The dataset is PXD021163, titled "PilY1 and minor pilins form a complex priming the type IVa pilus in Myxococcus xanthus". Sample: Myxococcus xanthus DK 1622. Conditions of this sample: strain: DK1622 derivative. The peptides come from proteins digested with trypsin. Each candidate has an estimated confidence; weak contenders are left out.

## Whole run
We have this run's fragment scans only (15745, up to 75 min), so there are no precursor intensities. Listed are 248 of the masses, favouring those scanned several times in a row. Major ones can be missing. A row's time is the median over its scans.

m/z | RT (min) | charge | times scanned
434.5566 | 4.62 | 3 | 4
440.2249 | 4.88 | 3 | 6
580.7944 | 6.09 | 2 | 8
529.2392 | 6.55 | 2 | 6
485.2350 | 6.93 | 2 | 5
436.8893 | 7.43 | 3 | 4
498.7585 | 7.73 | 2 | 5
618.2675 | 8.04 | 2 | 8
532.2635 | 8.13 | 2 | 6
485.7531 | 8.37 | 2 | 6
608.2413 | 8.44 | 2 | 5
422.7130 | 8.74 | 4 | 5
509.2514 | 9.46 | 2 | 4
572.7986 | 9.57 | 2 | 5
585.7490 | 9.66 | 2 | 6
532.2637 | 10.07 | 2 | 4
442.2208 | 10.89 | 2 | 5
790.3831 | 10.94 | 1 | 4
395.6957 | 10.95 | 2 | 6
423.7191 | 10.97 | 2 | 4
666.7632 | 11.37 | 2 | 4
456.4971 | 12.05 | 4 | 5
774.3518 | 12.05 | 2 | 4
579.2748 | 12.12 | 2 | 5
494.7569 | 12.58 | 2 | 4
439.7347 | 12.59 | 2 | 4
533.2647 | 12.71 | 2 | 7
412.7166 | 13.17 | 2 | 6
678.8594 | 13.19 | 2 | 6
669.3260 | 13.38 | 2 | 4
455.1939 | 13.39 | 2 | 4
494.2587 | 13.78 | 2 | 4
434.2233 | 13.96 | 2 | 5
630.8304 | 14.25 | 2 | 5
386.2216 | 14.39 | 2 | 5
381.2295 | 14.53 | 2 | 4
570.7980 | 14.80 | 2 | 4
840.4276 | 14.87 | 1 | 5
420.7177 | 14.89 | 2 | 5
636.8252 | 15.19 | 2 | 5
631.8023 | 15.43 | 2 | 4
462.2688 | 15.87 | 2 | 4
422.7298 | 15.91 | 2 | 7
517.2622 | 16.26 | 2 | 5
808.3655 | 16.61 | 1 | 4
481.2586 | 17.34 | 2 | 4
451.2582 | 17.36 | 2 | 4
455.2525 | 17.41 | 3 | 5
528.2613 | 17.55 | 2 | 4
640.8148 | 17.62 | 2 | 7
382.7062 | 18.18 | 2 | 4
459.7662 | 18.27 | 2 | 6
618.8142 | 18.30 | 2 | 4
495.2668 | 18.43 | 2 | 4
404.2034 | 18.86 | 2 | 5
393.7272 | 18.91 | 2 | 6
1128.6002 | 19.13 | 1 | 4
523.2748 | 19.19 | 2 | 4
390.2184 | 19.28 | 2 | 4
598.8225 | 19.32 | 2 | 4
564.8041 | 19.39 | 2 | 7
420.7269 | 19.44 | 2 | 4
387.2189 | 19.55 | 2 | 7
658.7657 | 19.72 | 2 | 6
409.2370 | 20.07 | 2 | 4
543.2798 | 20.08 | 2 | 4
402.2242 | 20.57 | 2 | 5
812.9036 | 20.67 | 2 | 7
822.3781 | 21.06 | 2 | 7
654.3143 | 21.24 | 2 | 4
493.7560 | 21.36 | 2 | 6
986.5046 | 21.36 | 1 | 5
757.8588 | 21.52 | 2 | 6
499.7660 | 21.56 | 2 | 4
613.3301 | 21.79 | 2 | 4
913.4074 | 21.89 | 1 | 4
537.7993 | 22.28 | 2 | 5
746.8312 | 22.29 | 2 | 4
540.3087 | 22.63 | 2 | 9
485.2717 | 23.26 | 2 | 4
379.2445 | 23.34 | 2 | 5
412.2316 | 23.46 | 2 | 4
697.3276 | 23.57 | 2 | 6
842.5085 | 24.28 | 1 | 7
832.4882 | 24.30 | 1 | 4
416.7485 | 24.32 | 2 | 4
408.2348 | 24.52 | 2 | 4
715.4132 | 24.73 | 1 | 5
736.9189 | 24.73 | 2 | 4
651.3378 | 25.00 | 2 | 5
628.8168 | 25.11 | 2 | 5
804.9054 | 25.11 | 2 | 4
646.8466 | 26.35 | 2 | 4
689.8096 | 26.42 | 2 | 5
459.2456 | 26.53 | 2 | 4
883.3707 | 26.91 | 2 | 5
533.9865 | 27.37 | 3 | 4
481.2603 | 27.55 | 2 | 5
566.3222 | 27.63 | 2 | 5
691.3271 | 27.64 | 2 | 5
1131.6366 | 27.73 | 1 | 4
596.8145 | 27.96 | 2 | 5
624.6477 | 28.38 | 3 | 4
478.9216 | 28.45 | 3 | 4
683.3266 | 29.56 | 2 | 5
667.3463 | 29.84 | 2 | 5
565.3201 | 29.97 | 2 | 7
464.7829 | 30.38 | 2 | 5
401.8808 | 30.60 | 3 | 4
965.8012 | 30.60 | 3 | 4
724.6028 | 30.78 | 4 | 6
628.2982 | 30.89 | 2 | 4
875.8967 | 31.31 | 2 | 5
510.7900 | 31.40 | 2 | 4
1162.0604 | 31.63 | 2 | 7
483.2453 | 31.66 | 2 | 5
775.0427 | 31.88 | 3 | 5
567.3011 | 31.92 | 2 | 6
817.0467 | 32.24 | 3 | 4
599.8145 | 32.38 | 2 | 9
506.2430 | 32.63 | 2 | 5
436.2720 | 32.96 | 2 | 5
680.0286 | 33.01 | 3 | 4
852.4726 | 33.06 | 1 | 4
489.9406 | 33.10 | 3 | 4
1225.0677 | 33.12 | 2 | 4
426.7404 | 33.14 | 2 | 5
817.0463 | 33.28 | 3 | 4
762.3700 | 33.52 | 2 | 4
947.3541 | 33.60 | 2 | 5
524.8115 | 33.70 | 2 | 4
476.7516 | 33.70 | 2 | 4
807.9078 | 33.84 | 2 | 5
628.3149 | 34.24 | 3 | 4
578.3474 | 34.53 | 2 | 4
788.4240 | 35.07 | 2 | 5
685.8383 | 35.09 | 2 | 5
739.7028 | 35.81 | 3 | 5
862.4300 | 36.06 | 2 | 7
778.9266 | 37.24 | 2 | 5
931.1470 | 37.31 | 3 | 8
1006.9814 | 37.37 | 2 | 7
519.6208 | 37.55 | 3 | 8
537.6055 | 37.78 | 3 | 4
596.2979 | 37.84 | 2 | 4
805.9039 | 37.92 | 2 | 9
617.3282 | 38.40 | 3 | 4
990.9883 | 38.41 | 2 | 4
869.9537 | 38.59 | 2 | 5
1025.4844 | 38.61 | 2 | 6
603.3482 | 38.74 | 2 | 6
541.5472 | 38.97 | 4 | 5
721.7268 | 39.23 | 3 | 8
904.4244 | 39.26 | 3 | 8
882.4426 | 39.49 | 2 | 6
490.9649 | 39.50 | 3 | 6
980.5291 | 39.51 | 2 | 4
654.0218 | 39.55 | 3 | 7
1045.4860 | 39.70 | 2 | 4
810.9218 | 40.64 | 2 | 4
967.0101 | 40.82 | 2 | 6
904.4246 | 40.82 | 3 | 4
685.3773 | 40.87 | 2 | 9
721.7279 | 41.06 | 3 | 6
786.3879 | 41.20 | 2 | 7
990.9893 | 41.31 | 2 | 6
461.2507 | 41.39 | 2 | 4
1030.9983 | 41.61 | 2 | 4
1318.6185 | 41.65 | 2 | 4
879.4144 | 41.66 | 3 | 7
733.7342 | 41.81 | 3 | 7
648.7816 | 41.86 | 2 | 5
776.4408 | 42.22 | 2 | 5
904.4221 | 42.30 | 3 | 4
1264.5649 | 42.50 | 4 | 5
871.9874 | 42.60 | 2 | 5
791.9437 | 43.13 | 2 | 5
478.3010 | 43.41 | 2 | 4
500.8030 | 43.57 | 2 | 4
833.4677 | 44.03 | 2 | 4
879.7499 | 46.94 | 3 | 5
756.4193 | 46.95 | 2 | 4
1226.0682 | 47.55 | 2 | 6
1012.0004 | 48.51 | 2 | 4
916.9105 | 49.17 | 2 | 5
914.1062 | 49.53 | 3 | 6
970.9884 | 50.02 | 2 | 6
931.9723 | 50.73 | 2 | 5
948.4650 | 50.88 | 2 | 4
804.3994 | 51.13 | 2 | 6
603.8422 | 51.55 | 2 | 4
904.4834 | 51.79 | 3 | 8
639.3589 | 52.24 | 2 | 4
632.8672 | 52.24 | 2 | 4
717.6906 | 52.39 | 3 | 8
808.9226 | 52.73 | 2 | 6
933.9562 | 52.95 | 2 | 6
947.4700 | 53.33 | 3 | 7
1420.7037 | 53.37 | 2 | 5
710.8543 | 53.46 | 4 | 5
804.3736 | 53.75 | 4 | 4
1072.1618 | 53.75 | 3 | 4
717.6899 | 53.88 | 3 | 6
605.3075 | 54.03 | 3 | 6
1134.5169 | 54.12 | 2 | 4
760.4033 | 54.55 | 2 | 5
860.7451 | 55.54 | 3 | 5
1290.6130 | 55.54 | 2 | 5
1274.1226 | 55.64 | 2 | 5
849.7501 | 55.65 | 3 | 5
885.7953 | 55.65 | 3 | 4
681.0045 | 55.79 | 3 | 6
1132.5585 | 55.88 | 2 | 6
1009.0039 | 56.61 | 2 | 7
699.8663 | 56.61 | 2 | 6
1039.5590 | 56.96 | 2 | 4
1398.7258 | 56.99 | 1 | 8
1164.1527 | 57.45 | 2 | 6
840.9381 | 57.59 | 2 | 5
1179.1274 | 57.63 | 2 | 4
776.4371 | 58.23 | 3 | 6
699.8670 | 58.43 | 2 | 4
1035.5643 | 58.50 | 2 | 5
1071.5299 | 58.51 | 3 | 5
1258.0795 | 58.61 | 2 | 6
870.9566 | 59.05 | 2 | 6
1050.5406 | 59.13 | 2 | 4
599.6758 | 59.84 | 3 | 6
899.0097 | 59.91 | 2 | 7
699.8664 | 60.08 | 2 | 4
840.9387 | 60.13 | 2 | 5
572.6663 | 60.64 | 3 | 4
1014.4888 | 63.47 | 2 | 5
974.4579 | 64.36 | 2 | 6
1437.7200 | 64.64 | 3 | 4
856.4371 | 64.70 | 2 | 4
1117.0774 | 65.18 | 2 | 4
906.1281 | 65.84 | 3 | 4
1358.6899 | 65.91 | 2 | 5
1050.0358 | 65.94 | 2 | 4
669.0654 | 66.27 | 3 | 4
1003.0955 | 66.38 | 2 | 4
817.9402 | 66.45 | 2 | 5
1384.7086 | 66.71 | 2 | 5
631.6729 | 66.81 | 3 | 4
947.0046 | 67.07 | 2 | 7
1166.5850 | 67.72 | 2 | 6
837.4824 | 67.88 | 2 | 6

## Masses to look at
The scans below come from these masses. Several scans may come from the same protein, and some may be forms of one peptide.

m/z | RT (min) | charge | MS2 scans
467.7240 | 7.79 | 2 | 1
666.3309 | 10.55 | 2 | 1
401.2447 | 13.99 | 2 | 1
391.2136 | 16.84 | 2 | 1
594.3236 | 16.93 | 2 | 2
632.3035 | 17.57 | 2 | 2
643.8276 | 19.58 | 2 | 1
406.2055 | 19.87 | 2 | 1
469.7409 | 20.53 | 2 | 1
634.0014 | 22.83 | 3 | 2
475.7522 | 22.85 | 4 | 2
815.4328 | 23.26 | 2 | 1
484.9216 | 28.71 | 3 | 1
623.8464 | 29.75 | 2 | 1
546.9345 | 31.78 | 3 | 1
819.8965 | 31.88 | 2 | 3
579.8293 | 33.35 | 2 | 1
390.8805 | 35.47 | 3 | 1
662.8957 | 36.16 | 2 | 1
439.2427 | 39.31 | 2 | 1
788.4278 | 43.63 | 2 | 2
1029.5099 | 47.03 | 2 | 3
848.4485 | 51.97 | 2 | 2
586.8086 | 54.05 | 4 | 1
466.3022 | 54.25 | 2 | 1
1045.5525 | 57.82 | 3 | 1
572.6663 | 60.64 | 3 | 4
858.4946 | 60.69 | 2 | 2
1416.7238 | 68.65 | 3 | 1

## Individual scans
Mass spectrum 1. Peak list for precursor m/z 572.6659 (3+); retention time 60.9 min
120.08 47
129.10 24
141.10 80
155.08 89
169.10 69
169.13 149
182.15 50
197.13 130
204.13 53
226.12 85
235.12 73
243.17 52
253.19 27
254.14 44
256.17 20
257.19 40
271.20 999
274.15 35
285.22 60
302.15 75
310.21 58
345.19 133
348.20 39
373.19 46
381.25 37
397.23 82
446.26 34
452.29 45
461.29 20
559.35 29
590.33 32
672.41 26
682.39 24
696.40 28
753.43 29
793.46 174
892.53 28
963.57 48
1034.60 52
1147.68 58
Best match: APGFPVLAAVPHIIEGK (prob. 0.99)
Ion assignments:
- y2 +GK, 204.13
- y4 +IE, 446.26
- y5 +I, 559.35
- y6 +H, 696.40
- y7 +P, 793.46
- y7^2, 397.23
- y9 +AV, 963.57
- y10 +A, 1034.60
- y11 +L, 1147.68
- y13^2 +PV, 672.41
- b2 +AP, 169.10
- b3 +G, 226.12
- b4 +F, 373.19
- b7 +PVL, 682.39
- b8 +A, 753.43
- y1-H2O, 129.10
- a2, 141.10
- a4, 345.19
- internal LAA, 256.17
- internal PGF, 302.15
- internal PVL, 310.21
- internal PHI, 348.20
- internal PVLA, 381.25
- internal PVLAA, 452.29
- internal PHII, 461.29
- internal PHIIE, 590.33
- imm F, 120.08

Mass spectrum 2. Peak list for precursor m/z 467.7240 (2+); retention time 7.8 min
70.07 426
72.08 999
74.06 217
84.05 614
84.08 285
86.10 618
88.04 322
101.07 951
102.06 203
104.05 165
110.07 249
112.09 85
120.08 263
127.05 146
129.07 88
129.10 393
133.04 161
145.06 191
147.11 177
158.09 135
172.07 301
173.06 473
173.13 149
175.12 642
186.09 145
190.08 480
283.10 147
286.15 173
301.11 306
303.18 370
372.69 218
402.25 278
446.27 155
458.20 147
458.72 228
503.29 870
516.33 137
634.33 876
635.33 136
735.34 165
Best match: DGQMTVQR (prob. 0.99)
Ion assignments:
- y1 +R, 175.12
- y2 +Q, 303.18
- y3 +V, 402.25
- y4 +T, 503.29
- y5 +M, 634.33
- b2 +DG, 173.06
- b3 +Q, 301.11
- y1-NH3, 158.09
- y2-NH3, 286.15
- y6-H2O^2, 372.69
- b3-H2O, 283.10
- a1, 88.04
- a2, 145.06
- precursor-H2O^2, 458.72
- internal GQ, 186.09
- imm V, 72.08
- imm T, 74.06
- imm Q-NH3, 84.05
- imm Q, 101.07
- imm M, 104.05
- imm R-NH3, 112.09

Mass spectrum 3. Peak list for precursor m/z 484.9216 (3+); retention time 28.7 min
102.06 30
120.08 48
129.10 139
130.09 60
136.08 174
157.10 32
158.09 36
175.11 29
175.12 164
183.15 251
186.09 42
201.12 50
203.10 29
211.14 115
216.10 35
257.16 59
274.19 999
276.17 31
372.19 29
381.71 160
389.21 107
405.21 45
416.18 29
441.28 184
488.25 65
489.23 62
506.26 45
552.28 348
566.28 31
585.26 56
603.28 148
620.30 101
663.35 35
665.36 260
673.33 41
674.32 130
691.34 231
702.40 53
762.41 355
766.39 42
Best match: KFETNAPLYDVR (prob. 0.99)
Ion assignments:
- y1 +R, 175.12
- y2 +V, 274.19
- y3 +D, 389.21
- y4 +Y, 552.28
- y5 +L, 665.36
- y6 +P, 762.41
- y6^2, 381.71
- b2 +KF, 276.17
- b3 +E, 405.21
- b4 +T, 506.26
- b5 +N, 620.30
- b6 +A, 691.34
- y1-NH3, 158.09
- y2-NH3, 257.16
- y3-NH3, 372.19
- b4-H2O, 488.25
- b4-NH3, 489.23
- b5-NH3, 603.28
- b6-H2O, 673.33
- b6-NH3, 674.32
- a6, 663.35
- internal PL-CO, 183.15
- internal NA, 186.09
- internal PL, 211.14
- internal TN, 216.10
- internal ETNA, 416.18
- imm E, 102.06
- imm F, 120.08
- imm Y, 136.08

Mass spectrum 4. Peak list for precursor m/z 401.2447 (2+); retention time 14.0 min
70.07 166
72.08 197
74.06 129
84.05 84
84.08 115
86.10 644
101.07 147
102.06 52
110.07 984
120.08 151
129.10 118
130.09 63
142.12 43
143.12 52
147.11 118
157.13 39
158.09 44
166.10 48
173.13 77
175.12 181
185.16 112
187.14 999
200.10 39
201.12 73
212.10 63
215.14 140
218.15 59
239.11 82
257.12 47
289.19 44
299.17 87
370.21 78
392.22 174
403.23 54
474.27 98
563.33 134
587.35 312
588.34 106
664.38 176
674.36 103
Best match: TILANAAK (prob. 0.99)
Ion assignments:
- y1 +K, 147.11
- y2 +A, 218.15
- y3 +A, 289.19
- y4 +N, 403.23
- y5 +A, 474.27
- y6 +L, 587.35
- b2 +TI, 215.14
- y1-H2O, 129.10
- y1-NH3, 130.09
- y2-NH3, 201.12
- a1, 74.06
- a2, 187.14
- internal ANA, 257.12
- internal LAN, 299.17
- internal LANA, 370.21
- imm K-NH3, 84.08
- imm L/I, 86.10

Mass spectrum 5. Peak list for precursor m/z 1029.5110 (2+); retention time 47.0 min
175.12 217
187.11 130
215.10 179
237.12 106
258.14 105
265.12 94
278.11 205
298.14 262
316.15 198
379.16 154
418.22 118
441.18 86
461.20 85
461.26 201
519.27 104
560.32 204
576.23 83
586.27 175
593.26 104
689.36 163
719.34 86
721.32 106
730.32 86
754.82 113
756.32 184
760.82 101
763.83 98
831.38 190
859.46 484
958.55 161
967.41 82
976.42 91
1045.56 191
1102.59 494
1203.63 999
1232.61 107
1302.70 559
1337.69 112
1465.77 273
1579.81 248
Best match: DVTYNYVTGSVGLEVGAASR (prob. 0.99)
Ion assignments:
- y1 +R, 175.12
- y6, 560.32
- y7 +E, 689.36
- y9 +GL, 859.46
- y11 +SV, 1045.56
- y12 +G, 1102.59
- y13 +T, 1203.63
- y14 +V, 1302.70
- y15 +Y, 1465.77
- y16 +N, 1579.81
- b2 +DV, 215.10
- b3 +T, 316.15
- b5 +YN, 593.26
- b6 +Y, 756.32
- b3-H2O, 298.14
- b5-NH3, 576.23
- a2, 187.11
- internal TY-CO, 237.12
- internal VTG, 258.14
- internal TY, 265.12
- internal YN, 278.11
- internal TYN, 379.16
- internal YNY, 441.18

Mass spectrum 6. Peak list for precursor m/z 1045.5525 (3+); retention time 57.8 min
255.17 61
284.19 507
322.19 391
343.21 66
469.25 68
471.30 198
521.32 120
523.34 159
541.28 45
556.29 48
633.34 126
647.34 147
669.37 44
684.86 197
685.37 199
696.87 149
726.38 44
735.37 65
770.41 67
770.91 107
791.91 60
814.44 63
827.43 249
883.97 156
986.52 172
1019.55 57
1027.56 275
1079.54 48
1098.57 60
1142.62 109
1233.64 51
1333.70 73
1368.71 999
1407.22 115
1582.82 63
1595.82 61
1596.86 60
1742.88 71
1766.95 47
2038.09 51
Best match: AIHFSLGFSHPVVFNLPEGVTAEVDKAPR (prob. 0.99)
Ion assignments:
- y3 +APR, 343.21
- y4 +K, 471.30
- y7 +EVD, 814.44
- y9 +TA, 986.52
- y11 +GV, 1142.62
- y13 +PE, 1368.71
- y13^2, 684.86
- y15 +NL, 1595.82
- y16 +F, 1742.88
- y19 +PVV, 2038.09
- y19^2, 1019.55
- y23^2, 1233.64
- y25^2 +SL, 1333.70
- y26^2 +F, 1407.22
- b3 +AIH, 322.19
- b4 +F, 469.25
- b5 +S, 556.29
- b6 +L, 669.37
- b7 +G, 726.38
- b12^2, 647.34
- b13^2 +V, 696.87
- b14^2 +F, 770.41
- b15^2 +N, 827.43
- b16 +L, 1766.95
- b16^2, 883.97
- b10-H2O, 1079.54
- b14^2 13C, 770.91

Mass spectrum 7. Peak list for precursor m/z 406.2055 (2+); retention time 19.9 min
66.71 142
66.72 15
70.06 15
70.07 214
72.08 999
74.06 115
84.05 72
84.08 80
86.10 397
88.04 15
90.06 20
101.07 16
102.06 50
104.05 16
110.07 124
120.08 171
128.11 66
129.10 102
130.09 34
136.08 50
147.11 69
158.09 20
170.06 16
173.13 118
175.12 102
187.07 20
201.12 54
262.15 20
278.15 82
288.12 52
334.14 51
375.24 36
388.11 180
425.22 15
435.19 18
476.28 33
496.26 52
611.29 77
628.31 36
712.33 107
Best match: VTDAFMK (prob. 0.99)
Ion assignments:
- y1 +K, 147.11
- y2 +M, 278.15
- y3 +F, 425.22
- y4 +A, 496.26
- y5 +D, 611.29
- y6 +T, 712.33
- b2 +VT, 201.12
- y1-H2O, 129.10
- y1-NH3, 130.09
- a2, 173.13
- internal DA, 187.07
- internal TDA, 288.12
- internal DAF, 334.14
- internal TDAF, 435.19
- imm V, 72.08
- imm T, 74.06
- imm K-NH3, 84.08
- imm D, 88.04
- imm M, 104.05
- imm F, 120.08

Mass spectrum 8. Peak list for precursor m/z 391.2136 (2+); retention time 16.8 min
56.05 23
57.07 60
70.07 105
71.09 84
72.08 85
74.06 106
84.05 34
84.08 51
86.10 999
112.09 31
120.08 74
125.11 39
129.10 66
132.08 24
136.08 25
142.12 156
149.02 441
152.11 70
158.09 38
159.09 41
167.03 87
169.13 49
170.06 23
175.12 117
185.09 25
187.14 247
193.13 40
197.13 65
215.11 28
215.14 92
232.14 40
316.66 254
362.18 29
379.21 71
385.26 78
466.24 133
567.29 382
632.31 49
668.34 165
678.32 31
Best match: LTTSFGR (prob. 0.99)
Ion assignments:
- y1 +R, 175.12
- y2 +G, 232.14
- y3 +F, 379.21
- y4 +S, 466.24
- y5 +T, 567.29
- y6 +T, 668.34
- b2 +LT, 215.14
- y1-NH3, 158.09
- y2-NH3, 215.11
- y3-NH3, 362.18
- b2-H2O, 197.13
- a2, 187.14
- imm T, 74.06
- imm L/I, 86.10
- imm R-NH3, 112.09
- imm F, 120.08

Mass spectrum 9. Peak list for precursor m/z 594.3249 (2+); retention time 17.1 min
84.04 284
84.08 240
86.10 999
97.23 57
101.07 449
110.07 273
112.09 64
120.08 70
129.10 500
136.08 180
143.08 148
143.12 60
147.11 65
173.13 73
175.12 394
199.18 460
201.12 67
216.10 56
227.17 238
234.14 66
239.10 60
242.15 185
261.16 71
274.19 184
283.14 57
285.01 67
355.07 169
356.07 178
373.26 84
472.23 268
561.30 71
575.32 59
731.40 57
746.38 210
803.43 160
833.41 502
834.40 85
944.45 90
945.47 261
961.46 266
Best match: ILQVLDAEMR (prob. 0.90)
Ion assignments:
- y1 +R, 175.12
- y7, 833.41
- y8 +Q, 961.46
- b2 +IL, 227.17
- y8-NH3, 944.45
- y8-H2O^2, 472.23
- a2, 199.18
- internal LQ, 242.15
- imm E-H2O, 84.04
- imm L/I, 86.10
- imm Q, 101.07
- imm R-NH3, 112.09

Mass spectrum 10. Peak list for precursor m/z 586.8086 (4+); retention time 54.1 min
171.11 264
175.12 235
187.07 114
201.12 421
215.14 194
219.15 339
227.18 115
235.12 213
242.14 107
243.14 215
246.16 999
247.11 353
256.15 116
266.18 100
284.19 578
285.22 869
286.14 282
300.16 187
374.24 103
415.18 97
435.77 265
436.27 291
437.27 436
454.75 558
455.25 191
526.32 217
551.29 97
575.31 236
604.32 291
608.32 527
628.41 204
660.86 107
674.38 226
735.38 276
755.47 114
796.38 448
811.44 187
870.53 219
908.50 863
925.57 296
Best match: AHGTLAGMGLDLGELPHVTIDAR (prob. 0.99)
Ion assignments:
- y1 +R, 175.12
- y2 +A, 246.16
- y5 +TID, 575.31
- y6 +V, 674.38
- y7 +H, 811.44
- y8 +P, 908.50
- y8^2, 454.75
- y11^2 +GEL, 604.32
- y12^2 +L, 660.86
- b6, 551.29
- b7 +G, 608.32
- b9 +MG, 796.38
- internal GLD, 286.14
- internal LGE, 300.16
- internal DLGE, 415.18

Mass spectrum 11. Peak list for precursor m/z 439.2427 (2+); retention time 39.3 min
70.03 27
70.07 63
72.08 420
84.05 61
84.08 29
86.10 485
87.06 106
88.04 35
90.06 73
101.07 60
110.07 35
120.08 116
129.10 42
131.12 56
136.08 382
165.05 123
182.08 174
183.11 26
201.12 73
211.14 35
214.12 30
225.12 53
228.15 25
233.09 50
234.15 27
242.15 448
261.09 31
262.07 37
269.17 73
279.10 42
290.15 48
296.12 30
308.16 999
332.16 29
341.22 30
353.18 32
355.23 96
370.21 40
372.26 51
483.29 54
Best match: IQLQVNY (prob. 0.99)
Ion assignments:
- y1 +Y, 182.08
- y2 +N, 296.12
- b2 +IQ, 242.15
- b3 +L, 355.23
- b4 +Q, 483.29
- y2-NH3, 279.10
- b2-NH3, 225.12
- internal VN, 214.12
- internal LQV, 341.22
- internal QLQ, 370.21
- imm V, 72.08
- imm Q-NH3, 84.05
- imm L/I, 86.10
- imm N, 87.06
- imm Q, 101.07
- imm Y, 136.08

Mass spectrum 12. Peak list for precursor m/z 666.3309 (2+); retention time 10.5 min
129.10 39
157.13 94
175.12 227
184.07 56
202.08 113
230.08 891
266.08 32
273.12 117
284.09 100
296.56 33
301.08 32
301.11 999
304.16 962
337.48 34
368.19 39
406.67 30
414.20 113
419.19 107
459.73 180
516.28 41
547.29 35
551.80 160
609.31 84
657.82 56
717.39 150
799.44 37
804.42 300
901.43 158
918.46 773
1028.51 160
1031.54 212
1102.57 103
Best match: NDAINSGLKDER (prob. 0.99)
Ion assignments:
- y1 +R, 175.12
- y2 +E, 304.16
- y3 +D, 419.19
- y4 +K, 547.29
- y6 +GL, 717.39
- y7 +S, 804.42
- y8 +N, 918.46
- y8^2, 459.73
- y9 +I, 1031.54
- y9^2, 516.28
- y10 +A, 1102.57
- y10^2, 551.80
- y11^2 +D, 609.31
- b2 +ND, 230.08
- b3 +A, 301.11
- b4 +I, 414.20
- b10, 1028.51
- y8-NH3, 901.43
- b3-NH3, 284.09
- a2, 202.08
- a3, 273.12
- precursor-NH3^2, 657.82

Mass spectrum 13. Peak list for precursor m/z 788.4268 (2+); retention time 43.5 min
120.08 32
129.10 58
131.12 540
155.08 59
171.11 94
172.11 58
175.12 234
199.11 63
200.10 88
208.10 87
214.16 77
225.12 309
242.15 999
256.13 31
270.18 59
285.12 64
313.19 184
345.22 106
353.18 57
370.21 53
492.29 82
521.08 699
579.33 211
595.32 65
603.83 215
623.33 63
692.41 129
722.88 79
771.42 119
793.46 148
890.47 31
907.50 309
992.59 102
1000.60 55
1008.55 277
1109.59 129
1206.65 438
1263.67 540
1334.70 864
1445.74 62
Best match: LQAGPTTNTLSFGLR (prob. 0.99)
Ion assignments:
- y1 +R, 175.12
- y3 +GL, 345.22
- y4 +F, 492.29
- y5 +S, 579.33
- y6 +L, 692.41
- y7 +T, 793.46
- y8 +N, 907.50
- y9 +T, 1008.55
- y10 +T, 1109.59
- y11 +P, 1206.65
- y11^2, 603.83
- y12 +G, 1263.67
- y13 +A, 1334.70
- b2 +LQ, 242.15
- b3 +A, 313.19
- b4 +G, 370.21
- y8-NH3, 890.47
- y11-NH3^2, 595.32
- y12-H2O^2, 623.33
- y14-NH3, 1445.74
- y14-H2O^2, 722.88
- b2-NH3, 225.12
- b4-NH3, 353.18
- a2, 214.16
- internal GP, 155.08
- internal GL, 171.11
- internal QA-CO, 172.11
- internal PT, 199.11
- internal QA, 200.10
- internal GPT, 256.13
- imm F, 120.08

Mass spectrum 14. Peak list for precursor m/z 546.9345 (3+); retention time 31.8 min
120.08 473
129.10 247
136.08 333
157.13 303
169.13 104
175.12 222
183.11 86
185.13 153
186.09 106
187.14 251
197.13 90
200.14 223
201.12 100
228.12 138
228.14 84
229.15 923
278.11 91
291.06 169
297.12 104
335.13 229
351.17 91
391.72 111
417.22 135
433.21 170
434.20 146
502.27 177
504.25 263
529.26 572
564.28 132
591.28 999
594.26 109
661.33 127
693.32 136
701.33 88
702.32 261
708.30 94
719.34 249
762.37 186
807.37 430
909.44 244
Best match: VPYGFENLQSSQNR (prob. 0.99)
Ion assignments:
- y1 +R, 175.12
- y4 +SQN, 504.25
- y5 +S, 591.28
- y6 +Q, 719.34
- b2 +VP, 197.13
- b5 +YGF, 564.28
- b6 +E, 693.32
- b7 +N, 807.37
- y6-H2O, 701.33
- y6-NH3, 702.32
- y6-H2O^2, 351.17
- y9-H2O^2, 529.26
- a2, 169.13
- internal NL-CO, 200.14
- internal NL, 228.14
- internal PYGFE, 594.26
- internal PYGFEN, 708.30
- imm F, 120.08
- imm Y, 136.08

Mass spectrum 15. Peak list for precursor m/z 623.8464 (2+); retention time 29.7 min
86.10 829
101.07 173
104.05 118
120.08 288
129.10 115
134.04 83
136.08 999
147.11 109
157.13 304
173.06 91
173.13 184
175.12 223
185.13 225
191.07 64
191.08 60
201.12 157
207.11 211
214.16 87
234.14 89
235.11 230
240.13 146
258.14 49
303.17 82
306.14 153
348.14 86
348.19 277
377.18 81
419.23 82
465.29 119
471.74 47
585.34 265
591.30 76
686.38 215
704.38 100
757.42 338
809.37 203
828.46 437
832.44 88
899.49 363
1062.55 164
Best match: ALYAAATPAIER (prob. 0.90)
Ion assignments:
- y1 +R, 175.12
- y5, 585.34
- y6 +T, 686.38
- y7 +A, 757.42
- y8 +A, 828.46
- y9 +A, 899.49
- y10 +Y, 1062.55
- b2 +AL, 185.13
- b3 +Y, 348.19
- b4 +A, 419.23
- a2, 157.13
- internal YA-CO, 207.11
- internal YA, 235.11
- internal YAA, 306.14
- internal YAAA, 377.18
- imm L/I, 86.10
- imm Y, 136.08

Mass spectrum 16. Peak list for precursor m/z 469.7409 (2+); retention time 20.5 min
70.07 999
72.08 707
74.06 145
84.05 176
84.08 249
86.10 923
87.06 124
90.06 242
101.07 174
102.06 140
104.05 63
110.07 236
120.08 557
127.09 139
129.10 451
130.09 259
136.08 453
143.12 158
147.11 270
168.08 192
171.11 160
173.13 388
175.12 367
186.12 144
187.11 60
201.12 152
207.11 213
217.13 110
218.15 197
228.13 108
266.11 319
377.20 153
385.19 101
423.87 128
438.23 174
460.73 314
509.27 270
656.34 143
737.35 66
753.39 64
Best match: QGPFAGYAK (prob. 0.99)
Ion assignments:
- y1 +K, 147.11
- y2 +A, 218.15
- y4 +GY, 438.23
- y5 +A, 509.27
- y6 +F, 656.34
- y7 +P, 753.39
- y7^2, 377.20
- y1-H2O, 129.10
- y1-NH3, 130.09
- y2-NH3, 201.12
- b2-H2O, 168.08
- b3-NH3, 266.11
- a1, 101.07
- precursor-H2O^2, 460.73
- imm P, 70.07
- imm Q-NH3, 84.05
- imm K-NH3, 84.08
- imm F, 120.08
- imm Y, 136.08

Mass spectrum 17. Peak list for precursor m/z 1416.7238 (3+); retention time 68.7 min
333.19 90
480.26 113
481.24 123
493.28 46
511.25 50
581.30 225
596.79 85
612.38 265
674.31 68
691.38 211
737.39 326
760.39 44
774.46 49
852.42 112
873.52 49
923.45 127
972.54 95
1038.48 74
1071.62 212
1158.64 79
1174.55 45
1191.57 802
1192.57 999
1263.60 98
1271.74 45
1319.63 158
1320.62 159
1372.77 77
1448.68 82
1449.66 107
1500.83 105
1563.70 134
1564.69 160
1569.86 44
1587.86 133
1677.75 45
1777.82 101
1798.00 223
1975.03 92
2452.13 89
Best match: PTPGQPLPLAVSITGASPLPADLNYTLDEGAPGNADGVTFTGR (prob. 0.90)
Ion assignments:
- y3 +TGR, 333.19
- y4 +F, 480.26
- y5 +T, 581.30
- y7 +GV, 737.39
- y8 +D, 852.42
- y9 +A, 923.45
- y12 +PGN, 1191.57
- y14 +GA, 1319.63
- y15 +E, 1448.68
- y16 +D, 1563.70
- y18 +TL, 1777.82
- b5, 481.24
- b7 +PL, 691.38
- b10 +PLA, 972.54
- b11 +V, 1071.62
- b12 +S, 1158.64
- b13 +I, 1271.74
- b14 +T, 1372.77
- b16 +GA, 1500.83
- b17 +S, 1587.86
- b19 +PL, 1798.00
- y12-NH3, 1174.55
- b17-H2O, 1569.86
- internal PGQPL, 493.28
- internal PADLN, 511.25
- internal PADLNY, 674.31
- y16 13C, 1564.69

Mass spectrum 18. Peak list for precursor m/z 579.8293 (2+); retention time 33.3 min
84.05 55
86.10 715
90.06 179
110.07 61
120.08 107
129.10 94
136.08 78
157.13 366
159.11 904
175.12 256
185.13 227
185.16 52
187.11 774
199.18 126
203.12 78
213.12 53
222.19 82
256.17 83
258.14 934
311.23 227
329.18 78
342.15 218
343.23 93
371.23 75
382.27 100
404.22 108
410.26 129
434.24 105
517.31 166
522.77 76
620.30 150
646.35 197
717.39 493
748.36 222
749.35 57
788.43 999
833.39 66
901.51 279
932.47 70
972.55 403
Best match: SVAIAAELTQR (prob. 0.99)
Ion assignments:
- y1 +R, 175.12
- y3 +TQ, 404.22
- y4 +L, 517.31
- y5 +E, 646.35
- y6 +A, 717.39
- y7 +A, 788.43
- y8 +I, 901.51
- y9 +A, 972.55
- b2 +SV, 187.11
- b3 +A, 258.14
- b4 +I, 371.23
- a2, 159.11
- a4, 343.23
- internal AI-CO, 157.13
- internal AI, 185.13
- internal AIA, 256.17
- imm E-H2O, 84.05
- imm L/I, 86.10

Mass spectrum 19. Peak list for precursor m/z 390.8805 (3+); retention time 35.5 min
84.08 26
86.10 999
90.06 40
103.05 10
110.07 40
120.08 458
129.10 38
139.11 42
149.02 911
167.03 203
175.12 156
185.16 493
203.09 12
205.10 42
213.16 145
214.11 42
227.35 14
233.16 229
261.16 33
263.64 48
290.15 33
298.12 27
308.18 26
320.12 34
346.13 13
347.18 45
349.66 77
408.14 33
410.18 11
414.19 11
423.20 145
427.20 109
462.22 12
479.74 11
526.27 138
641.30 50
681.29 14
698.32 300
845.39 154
Best match: LVLFGDVHDR (prob. 0.99)
Ion assignments:
- y1 +R, 175.12
- y2 +D, 290.15
- y3 +H, 427.20
- y3^2, 214.11
- y4 +V, 526.27
- y4^2, 263.64
- y5 +D, 641.30
- y6 +G, 698.32
- y6^2, 349.66
- y7 +F, 845.39
- y7^2, 423.20
- y8^2 +L, 479.74
- b2 +LV, 213.16
- y3-NH3, 410.18
- y6-NH3, 681.29
- y7-H2O^2, 414.19
- a2, 185.16
- internal FG, 205.10
- internal LF-CO, 233.16
- internal LF, 261.16
- internal FGD, 320.12
- imm L/I, 86.10
- imm H, 110.07
- imm F, 120.08

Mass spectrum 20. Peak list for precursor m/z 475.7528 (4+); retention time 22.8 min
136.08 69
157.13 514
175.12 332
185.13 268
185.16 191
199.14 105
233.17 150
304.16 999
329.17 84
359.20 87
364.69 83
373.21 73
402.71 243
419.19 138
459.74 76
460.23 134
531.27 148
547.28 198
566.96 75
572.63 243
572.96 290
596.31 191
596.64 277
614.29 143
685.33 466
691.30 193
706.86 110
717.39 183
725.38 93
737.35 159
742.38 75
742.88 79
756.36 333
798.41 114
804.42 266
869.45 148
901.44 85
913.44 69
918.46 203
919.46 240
Compared with scan 12, the neutral mass is about 568.33 Da heavier. Shared peaks include that scan's y1, y2, y3, y4, y6, y7, y8 and y8^2. Shifted by that mass: scan 12's b2 to 798.41 (b7 here), b3 to 869.45 (b8 here).
Best match: LALDRNDAINSGLKDER (prob. 0.99)
Ion assignments:
- y1 +R, 175.12
- y2 +E, 304.16
- y3 +D, 419.19
- y4 +K, 547.28
- y6 +GL, 717.39
- y6^2, 359.20
- y7 +S, 804.42
- y7^2, 402.71
- y8 +N, 918.46
- y8^2, 459.74
- y15^3, 572.63
- y16^3 +A, 596.31
- b2 +LA, 185.13
- b7, 798.41
- b8 +A, 869.45
- y8-NH3, 901.44
- a2, 157.13
- y15^3 13C, 572.96
- y16^3 13C, 596.64

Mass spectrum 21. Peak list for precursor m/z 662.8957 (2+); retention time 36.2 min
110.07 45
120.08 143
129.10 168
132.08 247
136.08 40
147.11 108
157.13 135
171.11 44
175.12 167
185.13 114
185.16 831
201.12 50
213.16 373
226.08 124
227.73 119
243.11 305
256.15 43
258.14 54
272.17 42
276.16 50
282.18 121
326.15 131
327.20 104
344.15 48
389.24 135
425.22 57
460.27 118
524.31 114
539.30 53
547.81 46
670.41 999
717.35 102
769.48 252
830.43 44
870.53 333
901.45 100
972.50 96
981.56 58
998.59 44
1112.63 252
Best match: IVNQTVPLALEK (prob. 0.99)
Ion assignments:
- y1 +K, 147.11
- y2 +E, 276.16
- y3 +L, 389.24
- y4 +A, 460.27
- y6 +PL, 670.41
- y7 +V, 769.48
- y8 +T, 870.53
- y9 +Q, 998.59
- y10 +N, 1112.63
- b2 +IV, 213.16
- b3 +N, 327.20
- y1-H2O, 129.10
- y2-H2O, 258.14
- y9-NH3, 981.56
- y10-H2O^2, 547.81
- a2, 185.16
- internal LA-CO, 157.13
- internal LA, 185.13
- internal TV, 201.12
- internal NQ, 243.11
- internal PLA, 282.18
- internal NQT-H2O, 326.15
- internal NQT, 344.15
- internal PLALE, 524.31

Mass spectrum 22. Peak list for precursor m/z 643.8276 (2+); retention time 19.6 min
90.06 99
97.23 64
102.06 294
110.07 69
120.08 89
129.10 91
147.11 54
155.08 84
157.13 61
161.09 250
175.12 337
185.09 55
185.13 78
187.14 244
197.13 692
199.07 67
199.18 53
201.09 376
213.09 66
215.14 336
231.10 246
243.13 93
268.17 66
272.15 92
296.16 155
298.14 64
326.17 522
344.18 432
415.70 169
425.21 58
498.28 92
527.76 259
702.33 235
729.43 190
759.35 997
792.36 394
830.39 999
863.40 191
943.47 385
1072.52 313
Best match: LTELAGGGHFER (prob. 0.99)
Ion assignments:
- y1 +R, 175.12
- y6, 702.33
- y7 +G, 759.35
- y8 +A, 830.39
- y8^2, 415.70
- y9 +L, 943.47
- y10 +E, 1072.52
- b2 +LT, 215.14
- b3 +E, 344.18
- y10-H2O^2, 527.76
- b2-H2O, 197.13
- b3-H2O, 326.17
- a2, 187.14
- internal LA-CO, 157.13
- internal LA, 185.13
- internal TE-H2O, 213.09
- internal TE, 231.10
- internal EL, 243.13
- imm E, 102.06
- imm H, 110.07
- imm F, 120.08

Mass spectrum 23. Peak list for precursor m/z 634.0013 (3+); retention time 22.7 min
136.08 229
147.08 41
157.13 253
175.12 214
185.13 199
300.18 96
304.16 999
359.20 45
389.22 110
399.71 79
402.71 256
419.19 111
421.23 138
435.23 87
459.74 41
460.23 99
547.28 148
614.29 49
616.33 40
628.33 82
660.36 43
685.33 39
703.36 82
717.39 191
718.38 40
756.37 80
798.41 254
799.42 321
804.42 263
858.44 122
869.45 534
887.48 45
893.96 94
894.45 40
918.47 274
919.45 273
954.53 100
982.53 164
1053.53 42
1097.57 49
The same neutral mass as scan 20, at another charge and at about the same time. Recurring here: that scan's y3, y4, y6, y6^2, y7, y7^2, y8 and y8^2.
Best match: LALDRNDAINSGLKDER (prob. 0.99)
Ion assignments:
- y1 +R, 175.12
- y2 +E, 304.16
- y3 +D, 419.19
- y4 +K, 547.28
- y5 +L, 660.36
- y6 +G, 717.39
- y6^2, 359.20
- y7 +S, 804.42
- y7^2, 402.71
- y8 +N, 918.47
- y8^2, 459.74
- y15^2, 858.44
- y16^2 +A, 893.96
- b2 +LA, 185.13
- b7, 798.41
- b7^2, 399.71
- b8 +A, 869.45
- b8^2, 435.23
- b9 +I, 982.53
- a2, 157.13
- a9, 954.53
- precursor-NH3^3, 628.33

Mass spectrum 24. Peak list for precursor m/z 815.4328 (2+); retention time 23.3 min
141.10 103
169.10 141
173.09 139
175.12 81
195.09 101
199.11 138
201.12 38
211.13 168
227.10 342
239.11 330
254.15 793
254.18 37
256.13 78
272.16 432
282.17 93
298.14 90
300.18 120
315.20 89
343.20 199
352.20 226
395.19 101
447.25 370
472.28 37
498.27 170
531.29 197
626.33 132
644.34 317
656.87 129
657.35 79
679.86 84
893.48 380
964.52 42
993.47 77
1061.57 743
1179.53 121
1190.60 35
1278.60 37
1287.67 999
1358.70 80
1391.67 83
Best match: ATVAPEPAPAVQPEPR (prob. 0.99)
Ion assignments:
- y1 +R, 175.12
- y4 +PEP, 498.27
- y5 +Q, 626.33
- y8 +PAV, 893.48
- y8^2, 447.25
- y9 +A, 964.52
- y10 +P, 1061.57
- y10^2, 531.29
- y11 +E, 1190.60
- y12 +P, 1287.67
- y12^2, 644.34
- y13^2 +A, 679.86
- b2 +AT, 173.09
- b3 +V, 272.16
- b4 +A, 343.20
- b14, 1358.70
- b3-H2O, 254.15
- a4, 315.20
- internal AP-CO, 141.10
- internal AP, 169.10
- internal PE-CO, 199.11
- internal TV, 201.12
- internal PE, 227.10
- internal APE, 298.14
- internal APEP, 395.19

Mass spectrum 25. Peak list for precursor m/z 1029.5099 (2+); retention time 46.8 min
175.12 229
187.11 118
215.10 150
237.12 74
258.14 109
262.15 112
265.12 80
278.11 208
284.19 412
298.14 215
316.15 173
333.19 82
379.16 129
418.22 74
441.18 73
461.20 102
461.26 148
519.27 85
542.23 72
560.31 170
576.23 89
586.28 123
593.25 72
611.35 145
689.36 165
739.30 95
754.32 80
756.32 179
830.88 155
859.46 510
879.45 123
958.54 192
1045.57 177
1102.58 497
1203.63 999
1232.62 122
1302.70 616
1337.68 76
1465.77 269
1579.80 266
Same precursor as scan 5 and at about the same time. The peaks in common include scan 5's y7, y9, y11, y12, y13, y14, y15 and y16.
Best match: DVTYNYVTGSVGLEVGAASR (prob. 0.99)
Ion assignments:
- y1 +R, 175.12
- y2 +S, 262.15
- y3 +A, 333.19
- y6 +VGA, 560.31
- y7 +E, 689.36
- y9 +GL, 859.46
- y11 +SV, 1045.57
- y12 +G, 1102.58
- y13 +T, 1203.63
- y14 +V, 1302.70
- y15 +Y, 1465.77
- y16 +N, 1579.80
- b2 +DV, 215.10
- b3 +T, 316.15
- b5 +YN, 593.25
- b6 +Y, 756.32
- b3-H2O, 298.14
- b4-H2O, 461.20
- b5-NH3, 576.23
- b6-NH3, 739.30
- a2, 187.11
- internal TY-CO, 237.12
- internal VTG, 258.14
- internal TY, 265.12
- internal YN, 278.11
- internal TYN, 379.16
- internal YNY, 441.18
- internal TYNY, 542.23

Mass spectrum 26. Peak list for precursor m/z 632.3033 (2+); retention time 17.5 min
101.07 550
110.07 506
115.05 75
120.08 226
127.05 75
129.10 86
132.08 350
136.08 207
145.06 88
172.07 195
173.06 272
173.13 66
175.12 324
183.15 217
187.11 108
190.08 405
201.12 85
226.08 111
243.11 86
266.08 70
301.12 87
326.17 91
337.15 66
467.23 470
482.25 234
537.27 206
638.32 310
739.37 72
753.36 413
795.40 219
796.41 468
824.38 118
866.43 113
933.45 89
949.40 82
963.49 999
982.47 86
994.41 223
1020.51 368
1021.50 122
Best match: DGQPLDTYQAR (prob. 0.99)
Ion assignments:
- y1 +R, 175.12
- y4 +YQA, 537.27
- y5 +T, 638.32
- y6 +D, 753.36
- y7 +L, 866.43
- y8 +P, 963.49
- y8^2, 482.25
- b2 +DG, 173.06
- b3 +Q, 301.12
- a2, 145.06
- internal PLD, 326.17
- imm Q, 101.07
- imm Y, 136.08

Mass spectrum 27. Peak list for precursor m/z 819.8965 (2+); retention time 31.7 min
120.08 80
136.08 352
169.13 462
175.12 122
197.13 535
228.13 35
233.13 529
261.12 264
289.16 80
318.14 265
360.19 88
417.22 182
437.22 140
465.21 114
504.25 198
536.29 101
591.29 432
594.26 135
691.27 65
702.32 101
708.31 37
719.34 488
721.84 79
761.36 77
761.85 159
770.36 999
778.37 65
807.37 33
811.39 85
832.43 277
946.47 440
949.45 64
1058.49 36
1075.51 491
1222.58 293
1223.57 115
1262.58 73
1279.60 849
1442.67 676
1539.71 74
The same neutral mass as scan 14, at another charge and at about the same time. The peaks in common include scan 14's b2, b7, y1, y4, y5 and y6.
Best match: VPYGFENLQSSQNR (prob. 0.99)
Ion assignments:
- y1 +R, 175.12
- y2 +N, 289.16
- y4 +SQ, 504.25
- y5 +S, 591.29
- y6 +Q, 719.34
- y7 +L, 832.43
- y8 +N, 946.47
- y9 +E, 1075.51
- y11 +GF, 1279.60
- y12 +Y, 1442.67
- y12^2, 721.84
- y13 +P, 1539.71
- y13^2, 770.36
- b2 +VP, 197.13
- b3 +Y, 360.19
- b4 +G, 417.22
- b7 +FEN, 807.37
- b11, 1222.58
- y6-NH3, 702.32
- y9-NH3, 1058.49
- y11-NH3, 1262.58
- y13-H2O^2, 761.36
- y13-NH3^2, 761.85
- a2, 169.13
- precursor-NH3^2, 811.39
- internal NL, 228.13
- internal PY-CO, 233.13
- internal PY, 261.12
- internal PYG, 318.14
- internal PYGF, 465.21
- internal PYGFE, 594.26
- imm F, 120.08
- imm Y, 136.08

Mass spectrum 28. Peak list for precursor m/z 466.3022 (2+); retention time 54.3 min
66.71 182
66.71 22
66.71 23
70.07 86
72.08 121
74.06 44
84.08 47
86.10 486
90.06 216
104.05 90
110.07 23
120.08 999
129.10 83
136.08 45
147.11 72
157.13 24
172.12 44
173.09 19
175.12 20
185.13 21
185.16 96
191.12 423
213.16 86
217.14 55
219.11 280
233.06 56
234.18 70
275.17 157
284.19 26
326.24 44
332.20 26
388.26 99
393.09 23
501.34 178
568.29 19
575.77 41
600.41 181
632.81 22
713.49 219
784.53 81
Best match: FALVLLGAK (prob. 0.99)
Ion assignments:
- y1 +K, 147.11
- y3 +GA, 275.17
- y4 +L, 388.26
- y5 +L, 501.34
- y6 +V, 600.41
- y7 +L, 713.49
- y8 +A, 784.53
- b2 +FA, 219.11
- b3 +L, 332.20
- y1-H2O, 129.10
- a2, 191.12
- internal AL-CO, 157.13
- internal AL, 185.13
- internal LV-CO, 185.16
- internal LV, 213.16
- internal ALV, 284.19
- internal LVL, 326.24
- imm V, 72.08
- imm K-NH3, 84.08
- imm L/I, 86.10
- imm F, 120.08

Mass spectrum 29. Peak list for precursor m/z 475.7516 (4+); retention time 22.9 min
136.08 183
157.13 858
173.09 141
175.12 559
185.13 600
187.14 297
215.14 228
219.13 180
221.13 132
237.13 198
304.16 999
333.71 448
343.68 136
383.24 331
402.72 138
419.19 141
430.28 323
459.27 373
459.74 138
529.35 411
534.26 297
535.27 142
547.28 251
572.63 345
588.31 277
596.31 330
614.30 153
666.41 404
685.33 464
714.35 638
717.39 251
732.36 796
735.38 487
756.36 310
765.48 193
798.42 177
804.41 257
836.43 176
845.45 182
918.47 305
The same neutral mass as scan 23, in a different charge state and at about the same time. Shared peaks include scan 23's y2, y3, y4, y6, y7, y7^2, y8 and y8^2.
Best match: LALDRNDAINSGLKDER (prob. 0.99)
Ion assignments:
- y1 +R, 175.12
- y2 +E, 304.16
- y3 +D, 419.19
- y4 +K, 547.28
- y6 +GL, 717.39
- y7 +S, 804.41
- y7^2, 402.72
- y8 +N, 918.47
- y8^2, 459.74
- y15^3, 572.63
- y16^3 +A, 596.31
- b2 +LA, 185.13
- b7, 798.42
- y13-H2O^2, 735.38
- a2, 157.13

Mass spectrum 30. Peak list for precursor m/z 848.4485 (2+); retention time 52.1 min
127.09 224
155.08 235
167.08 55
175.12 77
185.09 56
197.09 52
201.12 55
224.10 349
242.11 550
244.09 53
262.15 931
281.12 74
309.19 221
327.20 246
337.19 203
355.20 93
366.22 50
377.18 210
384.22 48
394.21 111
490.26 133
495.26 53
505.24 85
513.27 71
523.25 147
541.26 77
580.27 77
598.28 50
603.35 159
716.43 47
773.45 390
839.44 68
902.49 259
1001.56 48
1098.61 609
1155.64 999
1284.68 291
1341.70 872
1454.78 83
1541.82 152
Best match: GPSLGEGPVEGLLIDSR (prob. 0.99)
Ion assignments:
- y1 +R, 175.12
- y2 +S, 262.15
- y3 +D, 377.18
- y4 +I, 490.26
- y5 +L, 603.35
- y6 +L, 716.43
- y7 +G, 773.45
- y8 +E, 902.49
- y9 +V, 1001.56
- y10 +P, 1098.61
- y11 +G, 1155.64
- y12 +E, 1284.68
- y13 +G, 1341.70
- y14 +L, 1454.78
- y15 +S, 1541.82
- b2 +GP, 155.08
- b3 +S, 242.11
- b4 +L, 355.20
- b6 +GE, 541.26
- b7 +G, 598.28
- b3-H2O, 224.10
- b4-H2O, 337.19
- b5-H2O, 394.21
- b6-H2O, 523.25
- b7-H2O, 580.27
- a2, 127.09
- a4, 327.20
- a6, 513.27
- precursor-H2O^2, 839.44
- internal PS-H2O, 167.08
- internal PS, 185.09
- internal SL, 201.12
- internal GEG, 244.09

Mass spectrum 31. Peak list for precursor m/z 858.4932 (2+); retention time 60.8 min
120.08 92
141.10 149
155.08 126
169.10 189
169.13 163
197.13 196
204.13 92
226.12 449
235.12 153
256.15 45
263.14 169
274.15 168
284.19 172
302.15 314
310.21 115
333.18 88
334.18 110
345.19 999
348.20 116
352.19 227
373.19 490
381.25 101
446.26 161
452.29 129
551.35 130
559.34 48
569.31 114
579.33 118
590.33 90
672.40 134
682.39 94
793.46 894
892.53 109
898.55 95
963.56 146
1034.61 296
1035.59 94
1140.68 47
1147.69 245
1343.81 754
The same neutral mass as scan 1, in a different charge state and at about the same time. The peaks in common include scan 1's y2, y4, y5, y7, y9, y10, y11 and y13^2.
Best match: APGFPVLAAVPHIIEGK (prob. 0.99)
Ion assignments:
- y2 +GK, 204.13
- y3 +E, 333.18
- y4 +I, 446.26
- y5 +I, 559.34
- y7 +PH, 793.46
- y8 +V, 892.53
- y9 +A, 963.56
- y10 +A, 1034.61
- y11 +L, 1147.69
- y13 +PV, 1343.81
- y13^2, 672.40
- b2 +AP, 169.10
- b3 +G, 226.12
- b4 +F, 373.19
- b6 +PV, 569.31
- b7 +L, 682.39
- b12^2, 579.33
- a2, 141.10
- a4, 345.19
- internal PG, 155.08
- internal PV-CO, 169.13
- internal PV, 197.13
- internal PH, 235.12
- internal PGF, 302.15
- internal PVL, 310.21
- internal PHI, 348.20
- internal PVLA, 381.25
- internal PVLAA, 452.29
- internal PVLAAV, 551.35
- internal PHIIE, 590.33
- imm F, 120.08

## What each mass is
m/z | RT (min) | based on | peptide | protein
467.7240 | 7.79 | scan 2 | DGQMTVQR | rplF
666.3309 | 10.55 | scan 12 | NDAINSGLKDER | Phosphate-selective porin O and P (Q1DEU2)
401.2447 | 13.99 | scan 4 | TILANAAK | rplF
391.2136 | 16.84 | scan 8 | LTTSFGR | nuoD
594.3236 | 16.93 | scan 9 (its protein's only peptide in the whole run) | ILQVLDAEMR | 3-isopropylmalate dehydrogenase (Q1DCT3) (rests on one peptide)
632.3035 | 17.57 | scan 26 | DGQPLDTYQAR | Vitamin B12-dependent ribonucleotide reductase (Q1D887)
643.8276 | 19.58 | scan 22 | LTELAGGGHFER | MXAN_6564
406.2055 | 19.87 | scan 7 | VTDAFMK | Vitamin B12-dependent ribonucleotide reductase (Q1D887)
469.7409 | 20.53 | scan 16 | QGPFAGYAK | Vitamin B12-dependent ribonucleotide reductase (Q1D887)
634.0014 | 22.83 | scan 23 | LALDRNDAINSGLKDER | Phosphate-selective porin O and P (Q1DEU2)
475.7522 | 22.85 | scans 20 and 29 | LALDRNDAINSGLKDER | Phosphate-selective porin O and P (Q1DEU2)
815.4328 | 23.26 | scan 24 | ATVAPEPAPAVQPEPR | Vitamin B12-dependent ribonucleotide reductase (Q1D887)
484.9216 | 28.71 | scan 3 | KFETNAPLYDVR | Phosphate-selective porin O and P (Q1DEU2)
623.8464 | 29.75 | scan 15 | ALYAAATPAIER | Chromosome segregation protein SMC (Q1D0V4)
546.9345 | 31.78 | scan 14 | VPYGFENLQSSQNR | Phosphate-selective porin O and P (Q1DEU2)
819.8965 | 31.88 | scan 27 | VPYGFENLQSSQNR | Phosphate-selective porin O and P (Q1DEU2)
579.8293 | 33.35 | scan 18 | SVAIAAELTQR | MXAN_6564
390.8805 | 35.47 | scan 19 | LVLFGDVHDR | Phosphate-selective porin O and P (Q1DEU2)
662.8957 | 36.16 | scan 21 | IVNQTVPLALEK | Vitamin B12-dependent ribonucleotide reductase (Q1D887)
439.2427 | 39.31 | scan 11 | IQLQVNY | Phosphate-selective porin O and P (Q1DEU2)
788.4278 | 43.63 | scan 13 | LQAGPTTNTLSFGLR | Outer membrane protein beta-barrel domain-containing protein (Q1CYN3)
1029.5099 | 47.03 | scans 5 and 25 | DVTYNYVTGSVGLEVGAASR | Outer membrane protein beta-barrel domain-containing protein (Q1CYN3)
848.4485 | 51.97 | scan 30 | GPSLGEGPVEGLLIDSR | Phosphate-selective porin O and P (Q1DEU2)
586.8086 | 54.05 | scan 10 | AHGTLAGMGLDLGELPHVTIDAR | Chromosome segregation protein SMC (Q1D0V4)
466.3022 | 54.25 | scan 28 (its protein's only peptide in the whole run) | FALVLLGAK | rpoZ (rests on one peptide)
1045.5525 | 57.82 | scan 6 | AIHFSLGFSHPVVFNLPEGVTAEVDKAPR | rplF
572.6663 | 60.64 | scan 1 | APGFPVLAAVPHIIEGK | nuoD
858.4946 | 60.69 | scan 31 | APGFPVLAAVPHIIEGK | nuoD
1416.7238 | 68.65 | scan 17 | PTPGQPLPLAVSITGASPLPADLNYTLDEGAPGNADGVTFTGR | -

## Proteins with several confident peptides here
- Scans 1, 8 and 31: 2 peptides of NADH-quinone oxidoreductase subunit D (nuoD, Q1D8S7). These scans cover residues 174-180 and 378-394 of its 415 residues.
- Scans 2, 4 and 6: 3 peptides of Large ribosomal subunit protein uL6 (rplF, Q1D760). These scans cover residues 47-54, 70-77 and 102-130 of its 188 residues.
- Scans 3, 11, 12, 14, 19, 20, 23, 27, 29 and 30: 7 peptides of Phosphate-selective porin O and P (MXAN_0562, Q1DEU2). These scans cover residues 134-143, 189-219, 347-363, 398-409 and 451-457 of its 457 residues.
- Scans 5, 13 and 25: 2 peptides of Outer membrane protein beta-barrel domain-containing protein (MXAN_6366, Q1CYN3). These scans cover residues 72-86 and 134-153 of its 208 residues.
- Scans 7, 16, 21, 24 and 26: 5 peptides of Vitamin B12-dependent ribonucleotide reductase (MXAN_2925, Q1D887). These scans cover residues 298-304, 319-329, 488-496, 589-600 and 726-741 of its 930 residues.
- Scans 10 and 15: 2 peptides of Chromosome segregation protein SMC (MXAN_5580, Q1D0V4). These scans cover residues 180-191 and 291-313 of its 596 residues.
- Scans 18 and 22: 2 peptides of Nucleotide-binding protein MXAN_6564 (MXAN_6564, Q1CY37). These scans cover residues 45-56 and 259-269 of its 287 residues.